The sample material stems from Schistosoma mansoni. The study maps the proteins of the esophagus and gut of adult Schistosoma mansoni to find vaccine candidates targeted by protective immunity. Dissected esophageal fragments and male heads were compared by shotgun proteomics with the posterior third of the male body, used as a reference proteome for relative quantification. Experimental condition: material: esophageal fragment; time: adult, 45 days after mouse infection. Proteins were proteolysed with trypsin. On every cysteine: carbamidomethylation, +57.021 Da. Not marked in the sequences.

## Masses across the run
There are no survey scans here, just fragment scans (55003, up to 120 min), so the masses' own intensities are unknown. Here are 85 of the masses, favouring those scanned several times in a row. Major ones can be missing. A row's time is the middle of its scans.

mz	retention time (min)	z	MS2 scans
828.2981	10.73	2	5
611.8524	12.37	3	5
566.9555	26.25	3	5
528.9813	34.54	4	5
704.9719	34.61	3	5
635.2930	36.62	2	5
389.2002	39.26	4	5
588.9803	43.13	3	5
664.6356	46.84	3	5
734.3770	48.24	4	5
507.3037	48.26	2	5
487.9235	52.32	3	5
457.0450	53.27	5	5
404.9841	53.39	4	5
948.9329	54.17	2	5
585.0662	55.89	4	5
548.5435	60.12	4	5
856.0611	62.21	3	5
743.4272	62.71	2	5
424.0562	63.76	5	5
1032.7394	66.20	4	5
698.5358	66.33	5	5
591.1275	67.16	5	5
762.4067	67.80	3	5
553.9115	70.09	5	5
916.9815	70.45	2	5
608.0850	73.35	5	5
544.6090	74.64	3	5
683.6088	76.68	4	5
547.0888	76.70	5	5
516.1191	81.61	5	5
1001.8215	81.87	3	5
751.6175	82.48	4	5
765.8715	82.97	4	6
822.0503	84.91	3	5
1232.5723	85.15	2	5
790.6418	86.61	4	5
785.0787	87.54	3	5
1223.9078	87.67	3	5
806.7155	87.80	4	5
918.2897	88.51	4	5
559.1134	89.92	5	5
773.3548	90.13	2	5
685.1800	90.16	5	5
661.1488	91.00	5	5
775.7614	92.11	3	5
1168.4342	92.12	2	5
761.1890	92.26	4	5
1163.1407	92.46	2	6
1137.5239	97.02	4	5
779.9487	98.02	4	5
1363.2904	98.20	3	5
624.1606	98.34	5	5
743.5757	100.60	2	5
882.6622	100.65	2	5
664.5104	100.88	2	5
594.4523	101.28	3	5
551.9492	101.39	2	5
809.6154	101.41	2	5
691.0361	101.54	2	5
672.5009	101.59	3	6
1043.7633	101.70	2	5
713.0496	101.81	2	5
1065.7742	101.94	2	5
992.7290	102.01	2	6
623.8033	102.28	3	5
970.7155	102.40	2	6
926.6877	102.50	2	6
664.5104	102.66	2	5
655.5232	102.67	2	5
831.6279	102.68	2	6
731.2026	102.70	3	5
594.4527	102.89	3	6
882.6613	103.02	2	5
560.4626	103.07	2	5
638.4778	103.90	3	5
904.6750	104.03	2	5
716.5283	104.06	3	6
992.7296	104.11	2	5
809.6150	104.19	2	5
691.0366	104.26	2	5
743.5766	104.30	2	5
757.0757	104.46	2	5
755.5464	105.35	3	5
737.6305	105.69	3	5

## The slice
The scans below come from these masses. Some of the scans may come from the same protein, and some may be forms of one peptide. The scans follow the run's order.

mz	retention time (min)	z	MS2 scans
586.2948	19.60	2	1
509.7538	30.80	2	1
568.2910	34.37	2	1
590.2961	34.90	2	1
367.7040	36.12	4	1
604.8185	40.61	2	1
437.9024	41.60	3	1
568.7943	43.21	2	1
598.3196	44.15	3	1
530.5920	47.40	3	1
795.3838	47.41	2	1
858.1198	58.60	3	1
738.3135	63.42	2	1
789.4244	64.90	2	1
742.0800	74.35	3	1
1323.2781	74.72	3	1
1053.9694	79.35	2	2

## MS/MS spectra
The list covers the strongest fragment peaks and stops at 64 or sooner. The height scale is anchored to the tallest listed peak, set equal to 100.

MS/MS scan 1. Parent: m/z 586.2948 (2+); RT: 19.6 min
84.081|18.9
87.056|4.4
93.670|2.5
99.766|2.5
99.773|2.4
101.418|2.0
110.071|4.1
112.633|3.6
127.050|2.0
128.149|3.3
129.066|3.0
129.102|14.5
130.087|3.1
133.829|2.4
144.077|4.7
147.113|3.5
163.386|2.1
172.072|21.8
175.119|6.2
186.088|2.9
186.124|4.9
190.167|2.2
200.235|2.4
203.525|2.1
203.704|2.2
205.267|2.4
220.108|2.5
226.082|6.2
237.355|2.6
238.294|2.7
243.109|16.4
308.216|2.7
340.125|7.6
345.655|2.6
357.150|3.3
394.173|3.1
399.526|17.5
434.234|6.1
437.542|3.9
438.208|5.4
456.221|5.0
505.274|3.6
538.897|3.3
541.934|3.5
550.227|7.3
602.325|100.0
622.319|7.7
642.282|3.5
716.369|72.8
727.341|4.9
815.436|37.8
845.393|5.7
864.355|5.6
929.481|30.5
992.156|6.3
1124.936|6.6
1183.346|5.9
Candidates, best first:
1. NGANVNPAGTTR, probability 99%
Peak assignments: 87.056 -> a1, 129.066 -> internal GA, 144.077 -> a2, 172.072 -> b2, 175.119 -> y1, 186.088 -> internal AN, 226.082 -> b3-NH3, 243.109 -> b3, 340.125 -> b4-NH3, 357.150 -> b4, 434.234 -> y4, 438.208 -> b5-H2O, 456.221 -> b5, 505.274 -> y5, 602.325 -> y6, 716.369 -> y7, 815.436 -> y8, 929.481 -> y9

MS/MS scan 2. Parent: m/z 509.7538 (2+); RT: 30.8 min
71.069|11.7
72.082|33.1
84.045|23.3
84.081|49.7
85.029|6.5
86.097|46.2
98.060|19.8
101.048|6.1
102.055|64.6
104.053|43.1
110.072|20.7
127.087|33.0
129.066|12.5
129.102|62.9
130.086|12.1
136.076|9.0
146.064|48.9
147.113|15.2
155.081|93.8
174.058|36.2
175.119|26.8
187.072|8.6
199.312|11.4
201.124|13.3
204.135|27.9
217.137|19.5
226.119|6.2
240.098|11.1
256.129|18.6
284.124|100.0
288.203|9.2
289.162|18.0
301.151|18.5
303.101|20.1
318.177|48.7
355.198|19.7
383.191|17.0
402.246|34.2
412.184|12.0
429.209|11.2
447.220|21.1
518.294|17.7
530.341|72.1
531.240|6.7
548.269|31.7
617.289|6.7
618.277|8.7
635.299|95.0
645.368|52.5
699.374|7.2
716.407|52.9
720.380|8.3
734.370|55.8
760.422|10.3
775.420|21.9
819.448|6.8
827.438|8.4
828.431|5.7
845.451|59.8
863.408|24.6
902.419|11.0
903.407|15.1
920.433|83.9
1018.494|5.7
Candidates, best first:
1. [Acetyl]-MEADKLNR, probability 99%
Peak assignments: 84.045 -> imm E-H2O, 84.081 -> imm K-NH3, 86.097 -> imm L/I, 102.055 -> imm E, 104.053 -> imm M, 146.064 -> a1, 174.058 -> b1, 175.119 -> y1, 289.162 -> y2, 303.101 -> b2, 402.246 -> y3, 530.341 -> y4, 645.368 -> y5, 699.374 -> y6-NH3, 716.407 -> y6, 827.438 -> y7-H2O, 845.451 -> y7, 1018.494 -> p

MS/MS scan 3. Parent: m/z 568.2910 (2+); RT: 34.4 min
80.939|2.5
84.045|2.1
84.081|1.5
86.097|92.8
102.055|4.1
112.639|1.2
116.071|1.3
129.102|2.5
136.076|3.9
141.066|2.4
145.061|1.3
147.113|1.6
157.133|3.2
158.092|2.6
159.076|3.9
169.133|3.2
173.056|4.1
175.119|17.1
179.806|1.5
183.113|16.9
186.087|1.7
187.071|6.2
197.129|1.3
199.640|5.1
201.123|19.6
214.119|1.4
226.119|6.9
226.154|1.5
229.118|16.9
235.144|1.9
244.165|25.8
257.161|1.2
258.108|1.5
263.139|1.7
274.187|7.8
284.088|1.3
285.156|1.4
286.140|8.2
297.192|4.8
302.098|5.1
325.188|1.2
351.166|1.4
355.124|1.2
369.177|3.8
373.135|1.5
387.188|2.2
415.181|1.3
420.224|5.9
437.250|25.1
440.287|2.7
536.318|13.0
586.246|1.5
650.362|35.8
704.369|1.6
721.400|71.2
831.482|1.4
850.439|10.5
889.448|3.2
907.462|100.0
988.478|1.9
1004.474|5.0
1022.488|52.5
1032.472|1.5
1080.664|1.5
Candidates, best first:
1. LDGEANVYVR, probability 99%
Peak assignments: 84.045 -> imm E-H2O, 86.097 -> imm L/I, 102.055 -> imm E, 136.076 -> imm Y, 145.061 -> internal DG-CO, 158.092 -> y1-NH3, 159.076 -> internal GE-CO, 173.056 -> internal DG, 175.119 -> y1, 186.087 -> internal AN, 187.071 -> internal GE, 201.123 -> a2, 214.119 -> internal NV, 229.118 -> b2, 235.144 -> internal VY-CO, 257.161 -> y2-NH3, 258.108 -> internal GEA, 263.139 -> internal VY, 274.187 -> y2, 284.088 -> internal DGE-H2O, 285.156 -> internal ANV, 286.140 -> b3, 302.098 -> internal DGE, 373.135 -> internal DGEA, 387.188 -> a4, 415.181 -> b4, 420.224 -> y3-NH3, 437.250 -> y3, 536.318 -> y4, 650.362 -> y5, 704.369 -> y6-NH3, 721.400 -> y6, 850.439 -> y7, 889.448 -> y8-H2O, 907.462 -> y8, 1004.474 -> y9-H2O, 1022.488 -> y9

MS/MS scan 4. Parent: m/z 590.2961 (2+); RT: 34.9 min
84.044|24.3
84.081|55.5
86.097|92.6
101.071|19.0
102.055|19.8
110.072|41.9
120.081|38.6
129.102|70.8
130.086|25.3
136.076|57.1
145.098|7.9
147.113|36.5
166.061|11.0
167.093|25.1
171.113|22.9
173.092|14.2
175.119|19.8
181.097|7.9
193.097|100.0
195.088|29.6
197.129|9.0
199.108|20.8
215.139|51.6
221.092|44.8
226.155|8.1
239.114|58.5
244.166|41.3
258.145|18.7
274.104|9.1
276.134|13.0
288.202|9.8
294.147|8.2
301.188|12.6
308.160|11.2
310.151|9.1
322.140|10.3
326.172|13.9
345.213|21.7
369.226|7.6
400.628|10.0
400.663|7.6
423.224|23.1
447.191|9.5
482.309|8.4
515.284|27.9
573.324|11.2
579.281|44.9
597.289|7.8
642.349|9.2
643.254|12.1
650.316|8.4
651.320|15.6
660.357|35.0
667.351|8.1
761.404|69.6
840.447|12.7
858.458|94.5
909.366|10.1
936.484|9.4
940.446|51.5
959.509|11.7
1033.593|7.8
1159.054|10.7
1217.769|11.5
Candidates, best first:
1. GYTPTSLDTPK, probability 99%
Peak assignments: 84.081 -> imm K-NH3, 86.097 -> imm L/I, 129.102 -> y1-H2O, 130.086 -> y1-NH3, 136.076 -> imm Y, 147.113 -> y1, 171.113 -> internal TP-CO, 181.097 -> internal TP-H2O, 193.097 -> a2, 199.108 -> internal TP, 221.092 -> b2, 226.155 -> y2-H2O, 244.166 -> y2, 294.147 -> a3, 322.140 -> b3, 345.213 -> y3, 573.324 -> y5, 642.349 -> y6-H2O, 660.357 -> y6, 761.404 -> y7, 840.447 -> y8-H2O, 858.458 -> y8, 959.509 -> y9
Likely also present: THASDMLFEK, charge 2, m/z 589.78; its peaks: 239.114 -> b2, 310.151 -> b3, 423.224 -> y3, 643.254 -> b6, 667.351 -> y5, 940.446 -> y8

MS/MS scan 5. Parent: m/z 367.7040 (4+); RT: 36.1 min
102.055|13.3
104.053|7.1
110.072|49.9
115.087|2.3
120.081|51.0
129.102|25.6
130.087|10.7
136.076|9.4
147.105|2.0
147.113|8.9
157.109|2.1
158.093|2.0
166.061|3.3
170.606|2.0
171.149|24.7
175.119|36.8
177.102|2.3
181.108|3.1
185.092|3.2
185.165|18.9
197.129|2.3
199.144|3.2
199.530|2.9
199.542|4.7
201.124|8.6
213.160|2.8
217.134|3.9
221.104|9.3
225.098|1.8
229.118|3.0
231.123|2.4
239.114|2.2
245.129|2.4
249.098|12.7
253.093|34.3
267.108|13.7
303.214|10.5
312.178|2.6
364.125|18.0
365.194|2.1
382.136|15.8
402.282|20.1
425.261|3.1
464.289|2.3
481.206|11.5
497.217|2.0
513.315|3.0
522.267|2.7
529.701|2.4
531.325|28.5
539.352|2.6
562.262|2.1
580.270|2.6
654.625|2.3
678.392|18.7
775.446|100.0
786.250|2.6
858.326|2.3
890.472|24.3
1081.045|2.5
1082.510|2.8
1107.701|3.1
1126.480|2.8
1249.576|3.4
Candidates, best first:
1. IVVEHDPFEVKR, probability 99%
Peak assignments: 102.055 -> imm E, 110.072 -> imm H, 120.081 -> imm F, 157.109 -> y1-H2O, 158.093 -> y1-NH3, 171.149 -> internal VV-CO, 175.119 -> y1, 185.165 -> a2, 199.144 -> internal VV, 201.124 -> internal VE-CO, 213.160 -> b2, 217.134 -> internal PF-CO, 225.098 -> internal HD-CO, 229.118 -> internal VE, 239.114 -> internal EH-CO, 245.129 -> internal PF, 249.098 -> internal EH-H2O, 253.093 -> internal HD, 267.108 -> internal EH, 303.214 -> y2, 364.125 -> internal EHD-H2O, 382.136 -> internal EHD, 402.282 -> y3, 481.206 -> internal VEHD, 497.217 -> internal HDPF, 513.315 -> y4-H2O, 531.325 -> y4, 678.392 -> y5, 775.446 -> y6, 890.472 -> y7

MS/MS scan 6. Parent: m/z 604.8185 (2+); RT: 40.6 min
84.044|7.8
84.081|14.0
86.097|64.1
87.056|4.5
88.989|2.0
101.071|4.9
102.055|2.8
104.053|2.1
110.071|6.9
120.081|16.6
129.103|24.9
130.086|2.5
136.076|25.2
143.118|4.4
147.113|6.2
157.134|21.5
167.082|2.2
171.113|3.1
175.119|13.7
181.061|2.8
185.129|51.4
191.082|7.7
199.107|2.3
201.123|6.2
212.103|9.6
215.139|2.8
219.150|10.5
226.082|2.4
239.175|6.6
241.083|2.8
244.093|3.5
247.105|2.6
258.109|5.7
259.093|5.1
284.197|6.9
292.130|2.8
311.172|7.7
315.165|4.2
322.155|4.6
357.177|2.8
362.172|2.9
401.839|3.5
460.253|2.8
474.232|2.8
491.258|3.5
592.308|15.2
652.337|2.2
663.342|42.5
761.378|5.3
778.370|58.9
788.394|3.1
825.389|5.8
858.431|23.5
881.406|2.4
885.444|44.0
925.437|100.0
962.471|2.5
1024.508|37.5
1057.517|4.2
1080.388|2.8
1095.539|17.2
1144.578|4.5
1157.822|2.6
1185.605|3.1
Candidates, best first:
1. IAVFDATNTTR, probability 99%
Peak assignments: 86.097 -> imm L/I, 87.056 -> imm N, 120.081 -> imm F, 143.118 -> internal AV-CO, 157.134 -> a2, 171.113 -> internal AV, 175.119 -> y1, 185.129 -> b2, 284.197 -> b3, 362.172 -> internal VFD, 474.232 -> y4-NH3, 491.258 -> y4, 592.308 -> y5, 663.342 -> y6, 778.370 -> y7, 925.437 -> y8, 1024.508 -> y9, 1095.539 -> y10

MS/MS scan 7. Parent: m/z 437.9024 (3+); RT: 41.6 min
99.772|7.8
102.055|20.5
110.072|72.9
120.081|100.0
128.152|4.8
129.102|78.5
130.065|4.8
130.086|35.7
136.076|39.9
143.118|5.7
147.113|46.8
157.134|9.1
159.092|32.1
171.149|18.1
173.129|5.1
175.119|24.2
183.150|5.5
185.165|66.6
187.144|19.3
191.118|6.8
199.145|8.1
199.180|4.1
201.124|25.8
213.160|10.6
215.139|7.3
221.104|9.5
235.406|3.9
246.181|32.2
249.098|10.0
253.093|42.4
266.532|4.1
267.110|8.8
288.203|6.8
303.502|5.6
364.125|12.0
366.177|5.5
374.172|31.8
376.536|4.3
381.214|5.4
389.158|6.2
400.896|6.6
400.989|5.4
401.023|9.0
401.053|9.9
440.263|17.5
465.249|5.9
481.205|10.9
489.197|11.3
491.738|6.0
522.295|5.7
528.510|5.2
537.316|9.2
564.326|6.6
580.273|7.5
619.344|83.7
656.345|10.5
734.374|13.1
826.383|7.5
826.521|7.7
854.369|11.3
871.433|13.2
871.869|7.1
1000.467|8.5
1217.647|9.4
Against scan 5, this peptide measures about 156.10 Da lighter. Shared peaks include that scan's b2. Shifted by that mass: scan 5's y2 to 147.113 (y1 here), y3 to 246.181 (y2 here), y5 to 522.295 (y4 here), y6 to 619.344 (y5 here), y7 to 734.374 (y6 here).
Candidates, best first:
1. IVVEHDPFEVK, probability 99%
Peak assignments: 102.055 -> imm E, 110.072 -> imm H, 120.081 -> imm F, 129.102 -> y1-H2O, 130.086 -> y1-NH3, 147.113 -> y1, 171.149 -> internal VV-CO, 185.165 -> a2, 199.145 -> internal VV, 213.160 -> b2, 246.181 -> y2, 249.098 -> internal EH-H2O, 253.093 -> internal HD, 267.110 -> internal EH, 366.177 -> internal VEH, 374.172 -> internal PFE, 465.249 -> internal VVEH, 481.205 -> internal VEHD, 489.197 -> internal DPFE, 491.738 -> y8-H2O(2+), 522.295 -> y4, 619.344 -> y5, 734.374 -> y6, 871.433 -> y7, 1000.467 -> y8

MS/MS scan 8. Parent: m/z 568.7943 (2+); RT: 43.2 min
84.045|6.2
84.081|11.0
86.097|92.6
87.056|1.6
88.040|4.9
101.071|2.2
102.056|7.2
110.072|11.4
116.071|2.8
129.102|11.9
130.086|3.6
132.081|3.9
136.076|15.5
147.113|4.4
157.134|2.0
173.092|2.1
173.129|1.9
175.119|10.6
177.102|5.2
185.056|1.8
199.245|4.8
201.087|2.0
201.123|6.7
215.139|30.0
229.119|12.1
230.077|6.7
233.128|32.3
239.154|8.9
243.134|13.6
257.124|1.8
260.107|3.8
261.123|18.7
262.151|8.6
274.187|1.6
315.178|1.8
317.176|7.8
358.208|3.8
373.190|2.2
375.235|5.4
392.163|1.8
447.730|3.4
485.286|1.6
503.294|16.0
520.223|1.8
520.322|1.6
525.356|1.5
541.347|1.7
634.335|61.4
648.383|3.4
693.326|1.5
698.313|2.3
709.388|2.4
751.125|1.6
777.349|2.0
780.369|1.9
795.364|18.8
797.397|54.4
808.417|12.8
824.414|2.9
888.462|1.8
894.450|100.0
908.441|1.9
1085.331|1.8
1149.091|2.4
Candidates, best first:
1. IEPYMQLSR, probability 99%
Peak assignments: 84.045 -> imm E-H2O, 86.097 -> imm L/I, 101.071 -> imm Q, 102.056 -> imm E, 136.076 -> imm Y, 173.129 -> internal LS-CO, 175.119 -> y1, 201.123 -> internal LS, 215.139 -> a2, 233.128 -> internal PY-CO, 243.134 -> b2, 260.107 -> internal MQ, 261.123 -> internal PY, 262.151 -> y2, 358.208 -> y3-NH3, 373.190 -> internal MQL, 375.235 -> y3, 392.163 -> internal PYM, 447.730 -> y7(2+), 485.286 -> y4-H2O, 503.294 -> y4, 520.223 -> internal PYMQ, 634.335 -> y5, 780.369 -> y6-NH3, 797.397 -> y6, 894.450 -> y7

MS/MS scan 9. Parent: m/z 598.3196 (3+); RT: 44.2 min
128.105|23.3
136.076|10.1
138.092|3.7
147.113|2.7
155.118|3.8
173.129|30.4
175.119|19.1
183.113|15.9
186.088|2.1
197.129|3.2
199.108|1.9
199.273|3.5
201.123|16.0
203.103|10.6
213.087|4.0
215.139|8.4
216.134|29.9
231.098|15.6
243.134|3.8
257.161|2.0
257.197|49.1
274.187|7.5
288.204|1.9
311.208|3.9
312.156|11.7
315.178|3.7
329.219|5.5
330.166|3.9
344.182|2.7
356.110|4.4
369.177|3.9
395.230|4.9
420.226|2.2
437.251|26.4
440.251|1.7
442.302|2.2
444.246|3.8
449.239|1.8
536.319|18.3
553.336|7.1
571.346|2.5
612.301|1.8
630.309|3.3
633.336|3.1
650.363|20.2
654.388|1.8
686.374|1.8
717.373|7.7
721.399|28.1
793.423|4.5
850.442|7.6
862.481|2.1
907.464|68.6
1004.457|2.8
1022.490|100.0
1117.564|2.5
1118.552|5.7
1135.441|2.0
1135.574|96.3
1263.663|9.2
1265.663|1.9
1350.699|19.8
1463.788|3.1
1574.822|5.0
Compared with scan 3, the neutral mass is about 657.37 Da heavier. Shared peaks include scan 3's y2, y3, y4, y5, y6, y7, y8 and y9.
Candidates, best first:
1. VTEISKLDGEANVYVR, probability 99%
Peak assignments: 136.076 -> imm Y, 173.129 -> a2, 175.119 -> y1, 183.113 -> b2-H2O, 186.088 -> internal AN, 201.123 -> b2, 203.103 -> internal TE-CO, 213.087 -> internal TE-H2O, 215.139 -> internal EI-CO, 216.134 -> internal SK, 231.098 -> internal TE, 243.134 -> internal EI, 257.161 -> y2-NH3, 274.187 -> y2, 311.208 -> internal ISK-H2O, 312.156 -> b3-H2O, 329.219 -> internal ISK, 330.166 -> b3, 344.182 -> internal TEI, 420.226 -> y3-NH3, 437.251 -> y3, 442.302 -> internal ISKL, 444.246 -> internal SKLD, 536.319 -> y4, 633.336 -> y5-NH3, 650.363 -> y5, 721.399 -> y6, 850.442 -> y7, 907.464 -> y8, 1022.490 -> y9, 1117.564 -> y10-H2O, 1118.552 -> y10-NH3, 1135.574 -> y10, 1263.663 -> y11, 1350.699 -> y12, 1463.788 -> y13, 1574.822 -> y14-H2O

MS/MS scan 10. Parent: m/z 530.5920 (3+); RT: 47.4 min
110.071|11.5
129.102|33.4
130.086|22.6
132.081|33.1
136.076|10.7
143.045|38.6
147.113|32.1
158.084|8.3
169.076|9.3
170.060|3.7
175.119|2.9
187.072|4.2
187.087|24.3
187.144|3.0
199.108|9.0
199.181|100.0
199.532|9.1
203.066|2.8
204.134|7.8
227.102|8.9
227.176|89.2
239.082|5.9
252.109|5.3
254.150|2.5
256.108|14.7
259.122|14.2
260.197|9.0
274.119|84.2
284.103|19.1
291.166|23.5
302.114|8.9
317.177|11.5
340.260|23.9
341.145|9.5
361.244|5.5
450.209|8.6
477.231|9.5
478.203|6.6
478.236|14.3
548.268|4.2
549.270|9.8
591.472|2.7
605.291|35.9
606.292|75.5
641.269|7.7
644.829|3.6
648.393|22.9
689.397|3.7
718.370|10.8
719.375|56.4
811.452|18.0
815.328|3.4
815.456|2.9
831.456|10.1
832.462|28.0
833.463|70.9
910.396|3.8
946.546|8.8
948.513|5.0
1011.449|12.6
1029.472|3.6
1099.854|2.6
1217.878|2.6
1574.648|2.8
Candidates, best first:
1. DWPENHYSSLTLK, probability 98%
Peak assignments: 110.071 -> imm H, 129.102 -> y1-H2O, 130.086 -> y1-NH3, 136.076 -> imm Y, 147.113 -> y1, 260.197 -> y2, 274.119 -> a2, 284.103 -> b2-H2O, 302.114 -> b2, 341.145 -> internal PEN, 361.244 -> y3, 478.203 -> internal PENH, 641.269 -> internal PENHY, 644.829 -> y11(2+), 648.393 -> y6, 811.452 -> y7, 948.513 -> y8

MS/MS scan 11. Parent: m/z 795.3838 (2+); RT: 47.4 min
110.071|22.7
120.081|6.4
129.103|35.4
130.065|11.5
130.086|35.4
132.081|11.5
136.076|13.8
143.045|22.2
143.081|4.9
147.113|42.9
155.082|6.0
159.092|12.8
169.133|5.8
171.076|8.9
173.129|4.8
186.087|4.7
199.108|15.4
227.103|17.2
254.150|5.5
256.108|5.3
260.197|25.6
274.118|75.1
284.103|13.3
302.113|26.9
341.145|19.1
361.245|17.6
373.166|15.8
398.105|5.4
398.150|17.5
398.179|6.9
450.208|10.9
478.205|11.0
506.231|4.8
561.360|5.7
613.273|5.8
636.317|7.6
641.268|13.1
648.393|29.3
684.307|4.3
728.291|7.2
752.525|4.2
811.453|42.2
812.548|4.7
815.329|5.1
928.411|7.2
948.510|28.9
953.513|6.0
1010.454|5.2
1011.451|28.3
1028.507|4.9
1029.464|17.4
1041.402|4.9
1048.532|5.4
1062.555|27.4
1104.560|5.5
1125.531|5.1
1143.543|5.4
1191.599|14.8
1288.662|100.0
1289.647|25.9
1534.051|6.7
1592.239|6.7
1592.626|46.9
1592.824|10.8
The same neutral mass as scan 10, in a different charge state and at about the same time. Shared peaks include that scan's b2, y1, y2, y3, y6, y7 and y8.
Candidates, best first:
1. DWPENHYSSLTLK, probability 99%
Peak assignments: 110.071 -> imm H, 129.103 -> y1-H2O, 130.086 -> y1-NH3, 136.076 -> imm Y, 147.113 -> y1, 159.092 -> imm W, 199.108 -> internal PE-CO, 227.103 -> internal PE, 260.197 -> y2, 274.118 -> a2, 284.103 -> b2-H2O, 302.113 -> b2, 341.145 -> internal PEN, 361.245 -> y3, 478.205 -> internal PENH, 561.360 -> y5, 636.317 -> y11-NH3(2+), 641.268 -> internal PENHY, 648.393 -> y6, 811.453 -> y7, 948.510 -> y8, 1062.555 -> y9, 1191.599 -> y10, 1288.662 -> y11

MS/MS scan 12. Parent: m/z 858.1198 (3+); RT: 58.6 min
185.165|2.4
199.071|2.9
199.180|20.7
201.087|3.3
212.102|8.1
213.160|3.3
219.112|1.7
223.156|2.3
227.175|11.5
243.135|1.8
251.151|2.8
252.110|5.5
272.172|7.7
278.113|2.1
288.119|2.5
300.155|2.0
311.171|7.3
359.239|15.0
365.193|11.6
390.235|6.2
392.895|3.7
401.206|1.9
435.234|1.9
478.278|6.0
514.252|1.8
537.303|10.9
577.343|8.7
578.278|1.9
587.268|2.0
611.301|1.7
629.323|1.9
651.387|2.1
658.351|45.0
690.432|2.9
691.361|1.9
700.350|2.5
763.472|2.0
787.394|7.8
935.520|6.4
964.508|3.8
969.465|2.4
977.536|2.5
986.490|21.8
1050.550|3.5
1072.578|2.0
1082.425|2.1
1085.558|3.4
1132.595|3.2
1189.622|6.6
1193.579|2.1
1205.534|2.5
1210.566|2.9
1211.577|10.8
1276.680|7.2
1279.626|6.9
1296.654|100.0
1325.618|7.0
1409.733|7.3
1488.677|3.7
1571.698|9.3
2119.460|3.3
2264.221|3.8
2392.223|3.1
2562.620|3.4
Candidates, best first:
1. AVESAELVLNHLPNVQAEPSDAIR, probability 90%
Peak assignments: 185.165 -> internal LV-CO, 201.087 -> internal AE, 212.102 -> internal PN, 213.160 -> internal LV, 223.156 -> internal HL-CO, 243.135 -> internal EL, 251.151 -> internal HL, 252.110 -> internal NH, 288.119 -> internal ESA, 300.155 -> b3, 311.171 -> internal PNV, 359.239 -> y3, 365.193 -> internal LNH, 478.278 -> internal LNHL, 587.268 -> b6, 658.351 -> y6, 700.350 -> b7, 787.394 -> y7, 969.465 -> y9-NH3, 986.490 -> y9, 1085.558 -> y10, 1276.680 -> b12, 1279.626 -> y12-NH3, 1296.654 -> y12, 1409.733 -> y13
Likely also present: IIYNCDGDLIFTAAK, charge 2, m/z 857.43; its peaks: 227.175 -> b2, 390.235 -> y4, 537.303 -> y5, 763.472 -> y7, 935.520 -> y9, 1050.550 -> y10

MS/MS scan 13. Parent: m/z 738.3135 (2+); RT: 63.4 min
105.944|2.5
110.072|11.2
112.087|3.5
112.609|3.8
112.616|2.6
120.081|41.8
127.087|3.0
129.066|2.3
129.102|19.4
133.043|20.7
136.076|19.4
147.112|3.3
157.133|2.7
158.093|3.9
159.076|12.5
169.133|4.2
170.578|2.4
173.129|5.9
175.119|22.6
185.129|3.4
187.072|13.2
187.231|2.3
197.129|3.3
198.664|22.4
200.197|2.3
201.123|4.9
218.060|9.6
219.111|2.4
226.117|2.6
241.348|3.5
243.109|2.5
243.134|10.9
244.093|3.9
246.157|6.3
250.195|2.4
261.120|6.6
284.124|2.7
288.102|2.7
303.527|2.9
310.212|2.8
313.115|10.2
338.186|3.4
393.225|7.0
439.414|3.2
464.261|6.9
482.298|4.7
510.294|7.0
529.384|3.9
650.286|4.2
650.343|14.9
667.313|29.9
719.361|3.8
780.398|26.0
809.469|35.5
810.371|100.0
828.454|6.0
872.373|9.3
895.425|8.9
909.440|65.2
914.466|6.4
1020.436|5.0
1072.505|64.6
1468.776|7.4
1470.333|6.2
Candidates, best first:
1. DAGCYVCWAFAR, probability 99%
Peak assignments: 112.087 -> imm R-NH3, 120.081 -> imm F, 129.066 -> internal AG, 133.043 -> imm C(cam), 136.076 -> imm Y, 158.093 -> y1-NH3, 159.076 -> a2, 175.119 -> y1, 187.072 -> b2, 218.060 -> internal GC, 219.111 -> internal AF, 244.093 -> b3, 246.157 -> y2, 393.225 -> y3, 464.261 -> y4, 650.343 -> y5, 810.371 -> y6, 909.440 -> y7, 1072.505 -> y8
Likely also present: TPNGTETGNFLALDLGGTNYR, charge 3, m/z 737.69; its peaks: 338.186 -> y2, 667.313 -> y6, 780.398 -> y7, 872.373 -> b9, 895.425 -> y8

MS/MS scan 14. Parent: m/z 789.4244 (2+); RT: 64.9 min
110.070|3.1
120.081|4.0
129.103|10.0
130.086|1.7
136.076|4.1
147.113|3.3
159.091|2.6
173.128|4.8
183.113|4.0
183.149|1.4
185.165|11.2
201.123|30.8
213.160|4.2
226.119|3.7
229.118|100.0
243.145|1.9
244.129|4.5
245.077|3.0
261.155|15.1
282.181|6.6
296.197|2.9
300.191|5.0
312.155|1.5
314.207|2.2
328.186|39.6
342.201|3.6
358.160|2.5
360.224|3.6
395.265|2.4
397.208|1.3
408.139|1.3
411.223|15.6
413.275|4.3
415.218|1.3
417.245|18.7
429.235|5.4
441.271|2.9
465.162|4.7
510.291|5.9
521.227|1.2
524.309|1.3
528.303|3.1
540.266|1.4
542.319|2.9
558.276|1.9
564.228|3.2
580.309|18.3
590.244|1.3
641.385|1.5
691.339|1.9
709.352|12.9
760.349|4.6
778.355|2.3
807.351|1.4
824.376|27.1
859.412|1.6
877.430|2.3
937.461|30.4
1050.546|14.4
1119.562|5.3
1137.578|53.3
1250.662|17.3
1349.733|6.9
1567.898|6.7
Candidates, best first:
1. VEVISLIDEYGVNK, probability 99%
Peak assignments: 129.103 -> y1-H2O, 130.086 -> y1-NH3, 136.076 -> imm Y, 147.113 -> y1, 185.165 -> internal VI-CO, 201.123 -> a2, 213.160 -> internal VI, 229.118 -> b2, 243.145 -> y2-H2O, 244.129 -> y2-NH3, 245.077 -> internal DE, 261.155 -> y2, 296.197 -> internal ISL-H2O, 300.191 -> a3, 314.207 -> internal ISL, 328.186 -> b3, 342.201 -> internal EVI, 358.160 -> internal IDE, 360.224 -> y3, 408.139 -> internal DEY, 413.275 -> a4, 417.245 -> y4, 429.235 -> internal EVIS, 441.271 -> b4, 465.162 -> internal DEYG, 510.291 -> b5-H2O, 521.227 -> internal IDEY, 528.303 -> b5, 580.309 -> y5, 641.385 -> b6, 691.339 -> y6-H2O, 709.352 -> y6, 807.351 -> y7-NH3, 824.376 -> y7, 937.461 -> y8, 1050.546 -> y9, 1119.562 -> y10-H2O, 1137.578 -> y10, 1250.662 -> y11, 1349.733 -> y12

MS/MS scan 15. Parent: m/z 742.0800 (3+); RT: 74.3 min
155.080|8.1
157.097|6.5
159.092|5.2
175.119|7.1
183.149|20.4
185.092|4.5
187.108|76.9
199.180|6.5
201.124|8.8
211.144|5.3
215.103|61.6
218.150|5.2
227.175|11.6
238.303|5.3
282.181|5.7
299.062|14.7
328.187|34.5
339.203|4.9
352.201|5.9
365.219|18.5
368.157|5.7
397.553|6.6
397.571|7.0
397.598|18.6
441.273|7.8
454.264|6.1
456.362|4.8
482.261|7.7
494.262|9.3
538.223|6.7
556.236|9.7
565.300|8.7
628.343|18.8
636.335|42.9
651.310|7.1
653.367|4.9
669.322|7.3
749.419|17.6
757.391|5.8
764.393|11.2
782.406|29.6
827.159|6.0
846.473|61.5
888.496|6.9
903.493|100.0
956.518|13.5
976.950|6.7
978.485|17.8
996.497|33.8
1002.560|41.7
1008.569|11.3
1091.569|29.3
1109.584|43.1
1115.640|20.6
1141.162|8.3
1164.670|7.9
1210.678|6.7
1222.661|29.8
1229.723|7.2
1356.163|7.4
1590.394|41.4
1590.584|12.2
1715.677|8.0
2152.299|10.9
Candidates, best first:
1. DVLLSTEHTLIVGPLAAEFAK, probability 99%
Peak assignments: 155.080 -> internal GP, 157.097 -> internal VG, 183.149 -> internal PL-CO, 187.108 -> a2, 199.180 -> internal LL-CO, 201.124 -> y2-NH3, 211.144 -> internal PL, 215.103 -> b2, 218.150 -> y2, 227.175 -> internal LL, 282.181 -> internal PLA, 328.187 -> b3, 339.203 -> internal GPLA, 352.201 -> internal HTL, 365.219 -> y3, 368.157 -> internal TEH, 441.273 -> b4, 482.261 -> internal PLAAE, 494.262 -> y4, 565.300 -> y5, 636.335 -> y6, 749.419 -> y7, 846.473 -> y8, 903.493 -> y9, 978.485 -> b9-H2O, 996.497 -> b9, 1002.560 -> y10, 1091.569 -> b10-H2O, 1109.584 -> b10, 1115.640 -> y11, 1222.661 -> b11

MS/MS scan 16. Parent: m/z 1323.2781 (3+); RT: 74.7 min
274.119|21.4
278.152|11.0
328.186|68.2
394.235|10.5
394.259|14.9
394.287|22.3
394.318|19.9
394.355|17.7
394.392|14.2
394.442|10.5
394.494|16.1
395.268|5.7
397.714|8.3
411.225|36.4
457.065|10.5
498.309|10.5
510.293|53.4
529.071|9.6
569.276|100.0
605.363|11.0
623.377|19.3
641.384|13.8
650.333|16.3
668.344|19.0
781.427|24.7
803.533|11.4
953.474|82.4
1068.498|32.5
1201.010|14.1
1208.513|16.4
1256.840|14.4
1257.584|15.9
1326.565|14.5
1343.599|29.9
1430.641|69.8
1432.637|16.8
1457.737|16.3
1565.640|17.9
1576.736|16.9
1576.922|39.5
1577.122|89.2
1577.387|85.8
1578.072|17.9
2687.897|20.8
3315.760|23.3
Candidates, best first:
1. VEVISLIDEYGVNKCDTNTSWNSSSTDGDLVGSFMK, probability 90%
Peak assignments: 274.119 -> internal SW, 278.152 -> y2, 328.186 -> b3, 510.293 -> b5-H2O, 569.276 -> y5, 623.377 -> b6-H2O, 641.384 -> b6, 650.333 -> y6-H2O, 668.344 -> y6, 781.427 -> y7, 953.474 -> y9, 1068.498 -> y10, 1343.599 -> y13, 1430.641 -> y14

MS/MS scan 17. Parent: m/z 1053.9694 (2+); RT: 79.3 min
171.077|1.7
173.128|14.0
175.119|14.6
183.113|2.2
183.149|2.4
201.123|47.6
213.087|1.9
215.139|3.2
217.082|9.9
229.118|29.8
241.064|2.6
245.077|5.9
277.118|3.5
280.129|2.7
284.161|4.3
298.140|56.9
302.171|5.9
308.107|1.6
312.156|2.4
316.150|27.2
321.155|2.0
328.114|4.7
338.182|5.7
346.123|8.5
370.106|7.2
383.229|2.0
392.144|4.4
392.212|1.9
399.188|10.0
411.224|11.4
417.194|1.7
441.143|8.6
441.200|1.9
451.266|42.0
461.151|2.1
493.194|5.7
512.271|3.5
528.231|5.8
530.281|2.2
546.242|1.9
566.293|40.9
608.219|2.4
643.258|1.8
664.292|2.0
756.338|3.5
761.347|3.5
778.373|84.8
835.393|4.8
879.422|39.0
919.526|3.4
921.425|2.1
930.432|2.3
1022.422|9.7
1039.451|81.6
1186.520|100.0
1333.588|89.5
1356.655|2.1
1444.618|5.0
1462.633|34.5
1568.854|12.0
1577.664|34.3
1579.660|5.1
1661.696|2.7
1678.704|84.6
Candidates, best first:
1. DLSITDEFFCTPDDLYR, probability 99%
Peak assignments: 175.119 -> y1, 201.123 -> a2, 213.087 -> internal PD, 215.139 -> internal IT, 217.082 -> internal TD, 229.118 -> b2, 245.077 -> internal DE, 277.118 -> internal EF, 284.161 -> internal SIT-H2O, 298.140 -> b3-H2O, 302.171 -> internal SIT, 308.107 -> internal FC, 316.150 -> b3, 321.155 -> y2-NH3, 328.114 -> internal PDD, 338.182 -> y2, 346.123 -> internal TDE, 392.144 -> internal DEF, 411.224 -> b4-H2O, 441.200 -> internal PDDL, 451.266 -> y3, 493.194 -> internal TDEF, 512.271 -> b5-H2O, 530.281 -> b5, 566.293 -> y4, 664.292 -> y5-NH3, 756.338 -> b7-H2O, 761.347 -> y6-NH3, 778.373 -> y6, 879.422 -> y7, 921.425 -> b8, 1022.422 -> y8-NH3, 1039.451 -> y8, 1186.520 -> y9, 1333.588 -> y10, 1444.618 -> y11-H2O, 1462.633 -> y11, 1577.664 -> y12, 1678.704 -> y13

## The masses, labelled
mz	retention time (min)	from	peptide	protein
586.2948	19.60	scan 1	NGANVNPAGTTR	Aha1_N domain-containing protein (G4V7D8)
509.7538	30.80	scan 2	[Acetyl]-MEADKLNR	Spc7 domain-containing protein (A0A5K4FCC7)
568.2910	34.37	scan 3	LDGEANVYVR	Aha1_N domain-containing protein (G4V7D8)
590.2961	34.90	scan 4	GYTPTSLDTPK	Family T2 unassigned peptidase (T02 family) (G4V9Q9)
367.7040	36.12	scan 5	IVVEHDPFEVKR	Cytochrome-c oxidase (G4VST4)
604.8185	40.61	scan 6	IAVFDATNTTR	Putative 6-phosphofructo-2-kinase/fructose-2,6-bisphosph at ase (G4VSL5)
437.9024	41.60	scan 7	IVVEHDPFEVK	Cytochrome-c oxidase (G4VST4)
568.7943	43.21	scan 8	IEPYMQLSR	Spc7 domain-containing protein (A0A5K4FCC7)
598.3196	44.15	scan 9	VTEISKLDGEANVYVR	Aha1_N domain-containing protein (G4V7D8)
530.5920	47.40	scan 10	DWPENHYSSLTLK	Aha1_N domain-containing protein (G4V7D8)
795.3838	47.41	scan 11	DWPENHYSSLTLK	Aha1_N domain-containing protein (G4V7D8)
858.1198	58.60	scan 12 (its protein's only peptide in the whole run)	AVESAELVLNHLPNVQAEPSDAIR	Serine/threonine-protein phosphatase PGAM5, mitochondrial (G4VT19) (rests on one peptide)
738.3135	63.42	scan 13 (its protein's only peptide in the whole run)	DAGCYVCWAFAR	Tubulin-specific chaperone D (A0A3Q0KQ95) (rests on one peptide)
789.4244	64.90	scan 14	VEVISLIDEYGVNK	Aha1_N domain-containing protein (G4V7D8)
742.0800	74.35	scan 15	DVLLSTEHTLIVGPLAAEFAK	Family T2 unassigned peptidase (T02 family) (G4V9Q9)
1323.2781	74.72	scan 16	VEVISLIDEYGVNKCDTNTSWNSSSTDGDLVGSFMK	Aha1_N domain-containing protein (G4V7D8)
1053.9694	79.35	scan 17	DLSITDEFFCTPDDLYR	Aha1_N domain-containing protein (G4V7D8)

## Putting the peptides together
- Scans 1, 3, 9, 10, 11, 14, 16 and 17: 7 peptides of Aha1_N domain-containing protein (G4V7D8). These scans cover residues 58-73, 106-141, 173-184, 213-229 and 283-295 of its 343 residues.
- Scans 2 and 8: 2 peptides of Spc7 domain-containing protein (A0A5K4FCC7). These scans cover residues 1132-1139 and 1673-1681 of its 2207 residues.
- Scans 4 and 15: 2 peptides of Family T2 unassigned peptidase (T02 family) (G4V9Q9). These scans cover residues 123-143 and 146-156 of its 359 residues.
- Scans 5 and 7: 2 peptides of Cytochrome-c oxidase (G4VST4). These scans cover residues 64-75 of its 143 residues.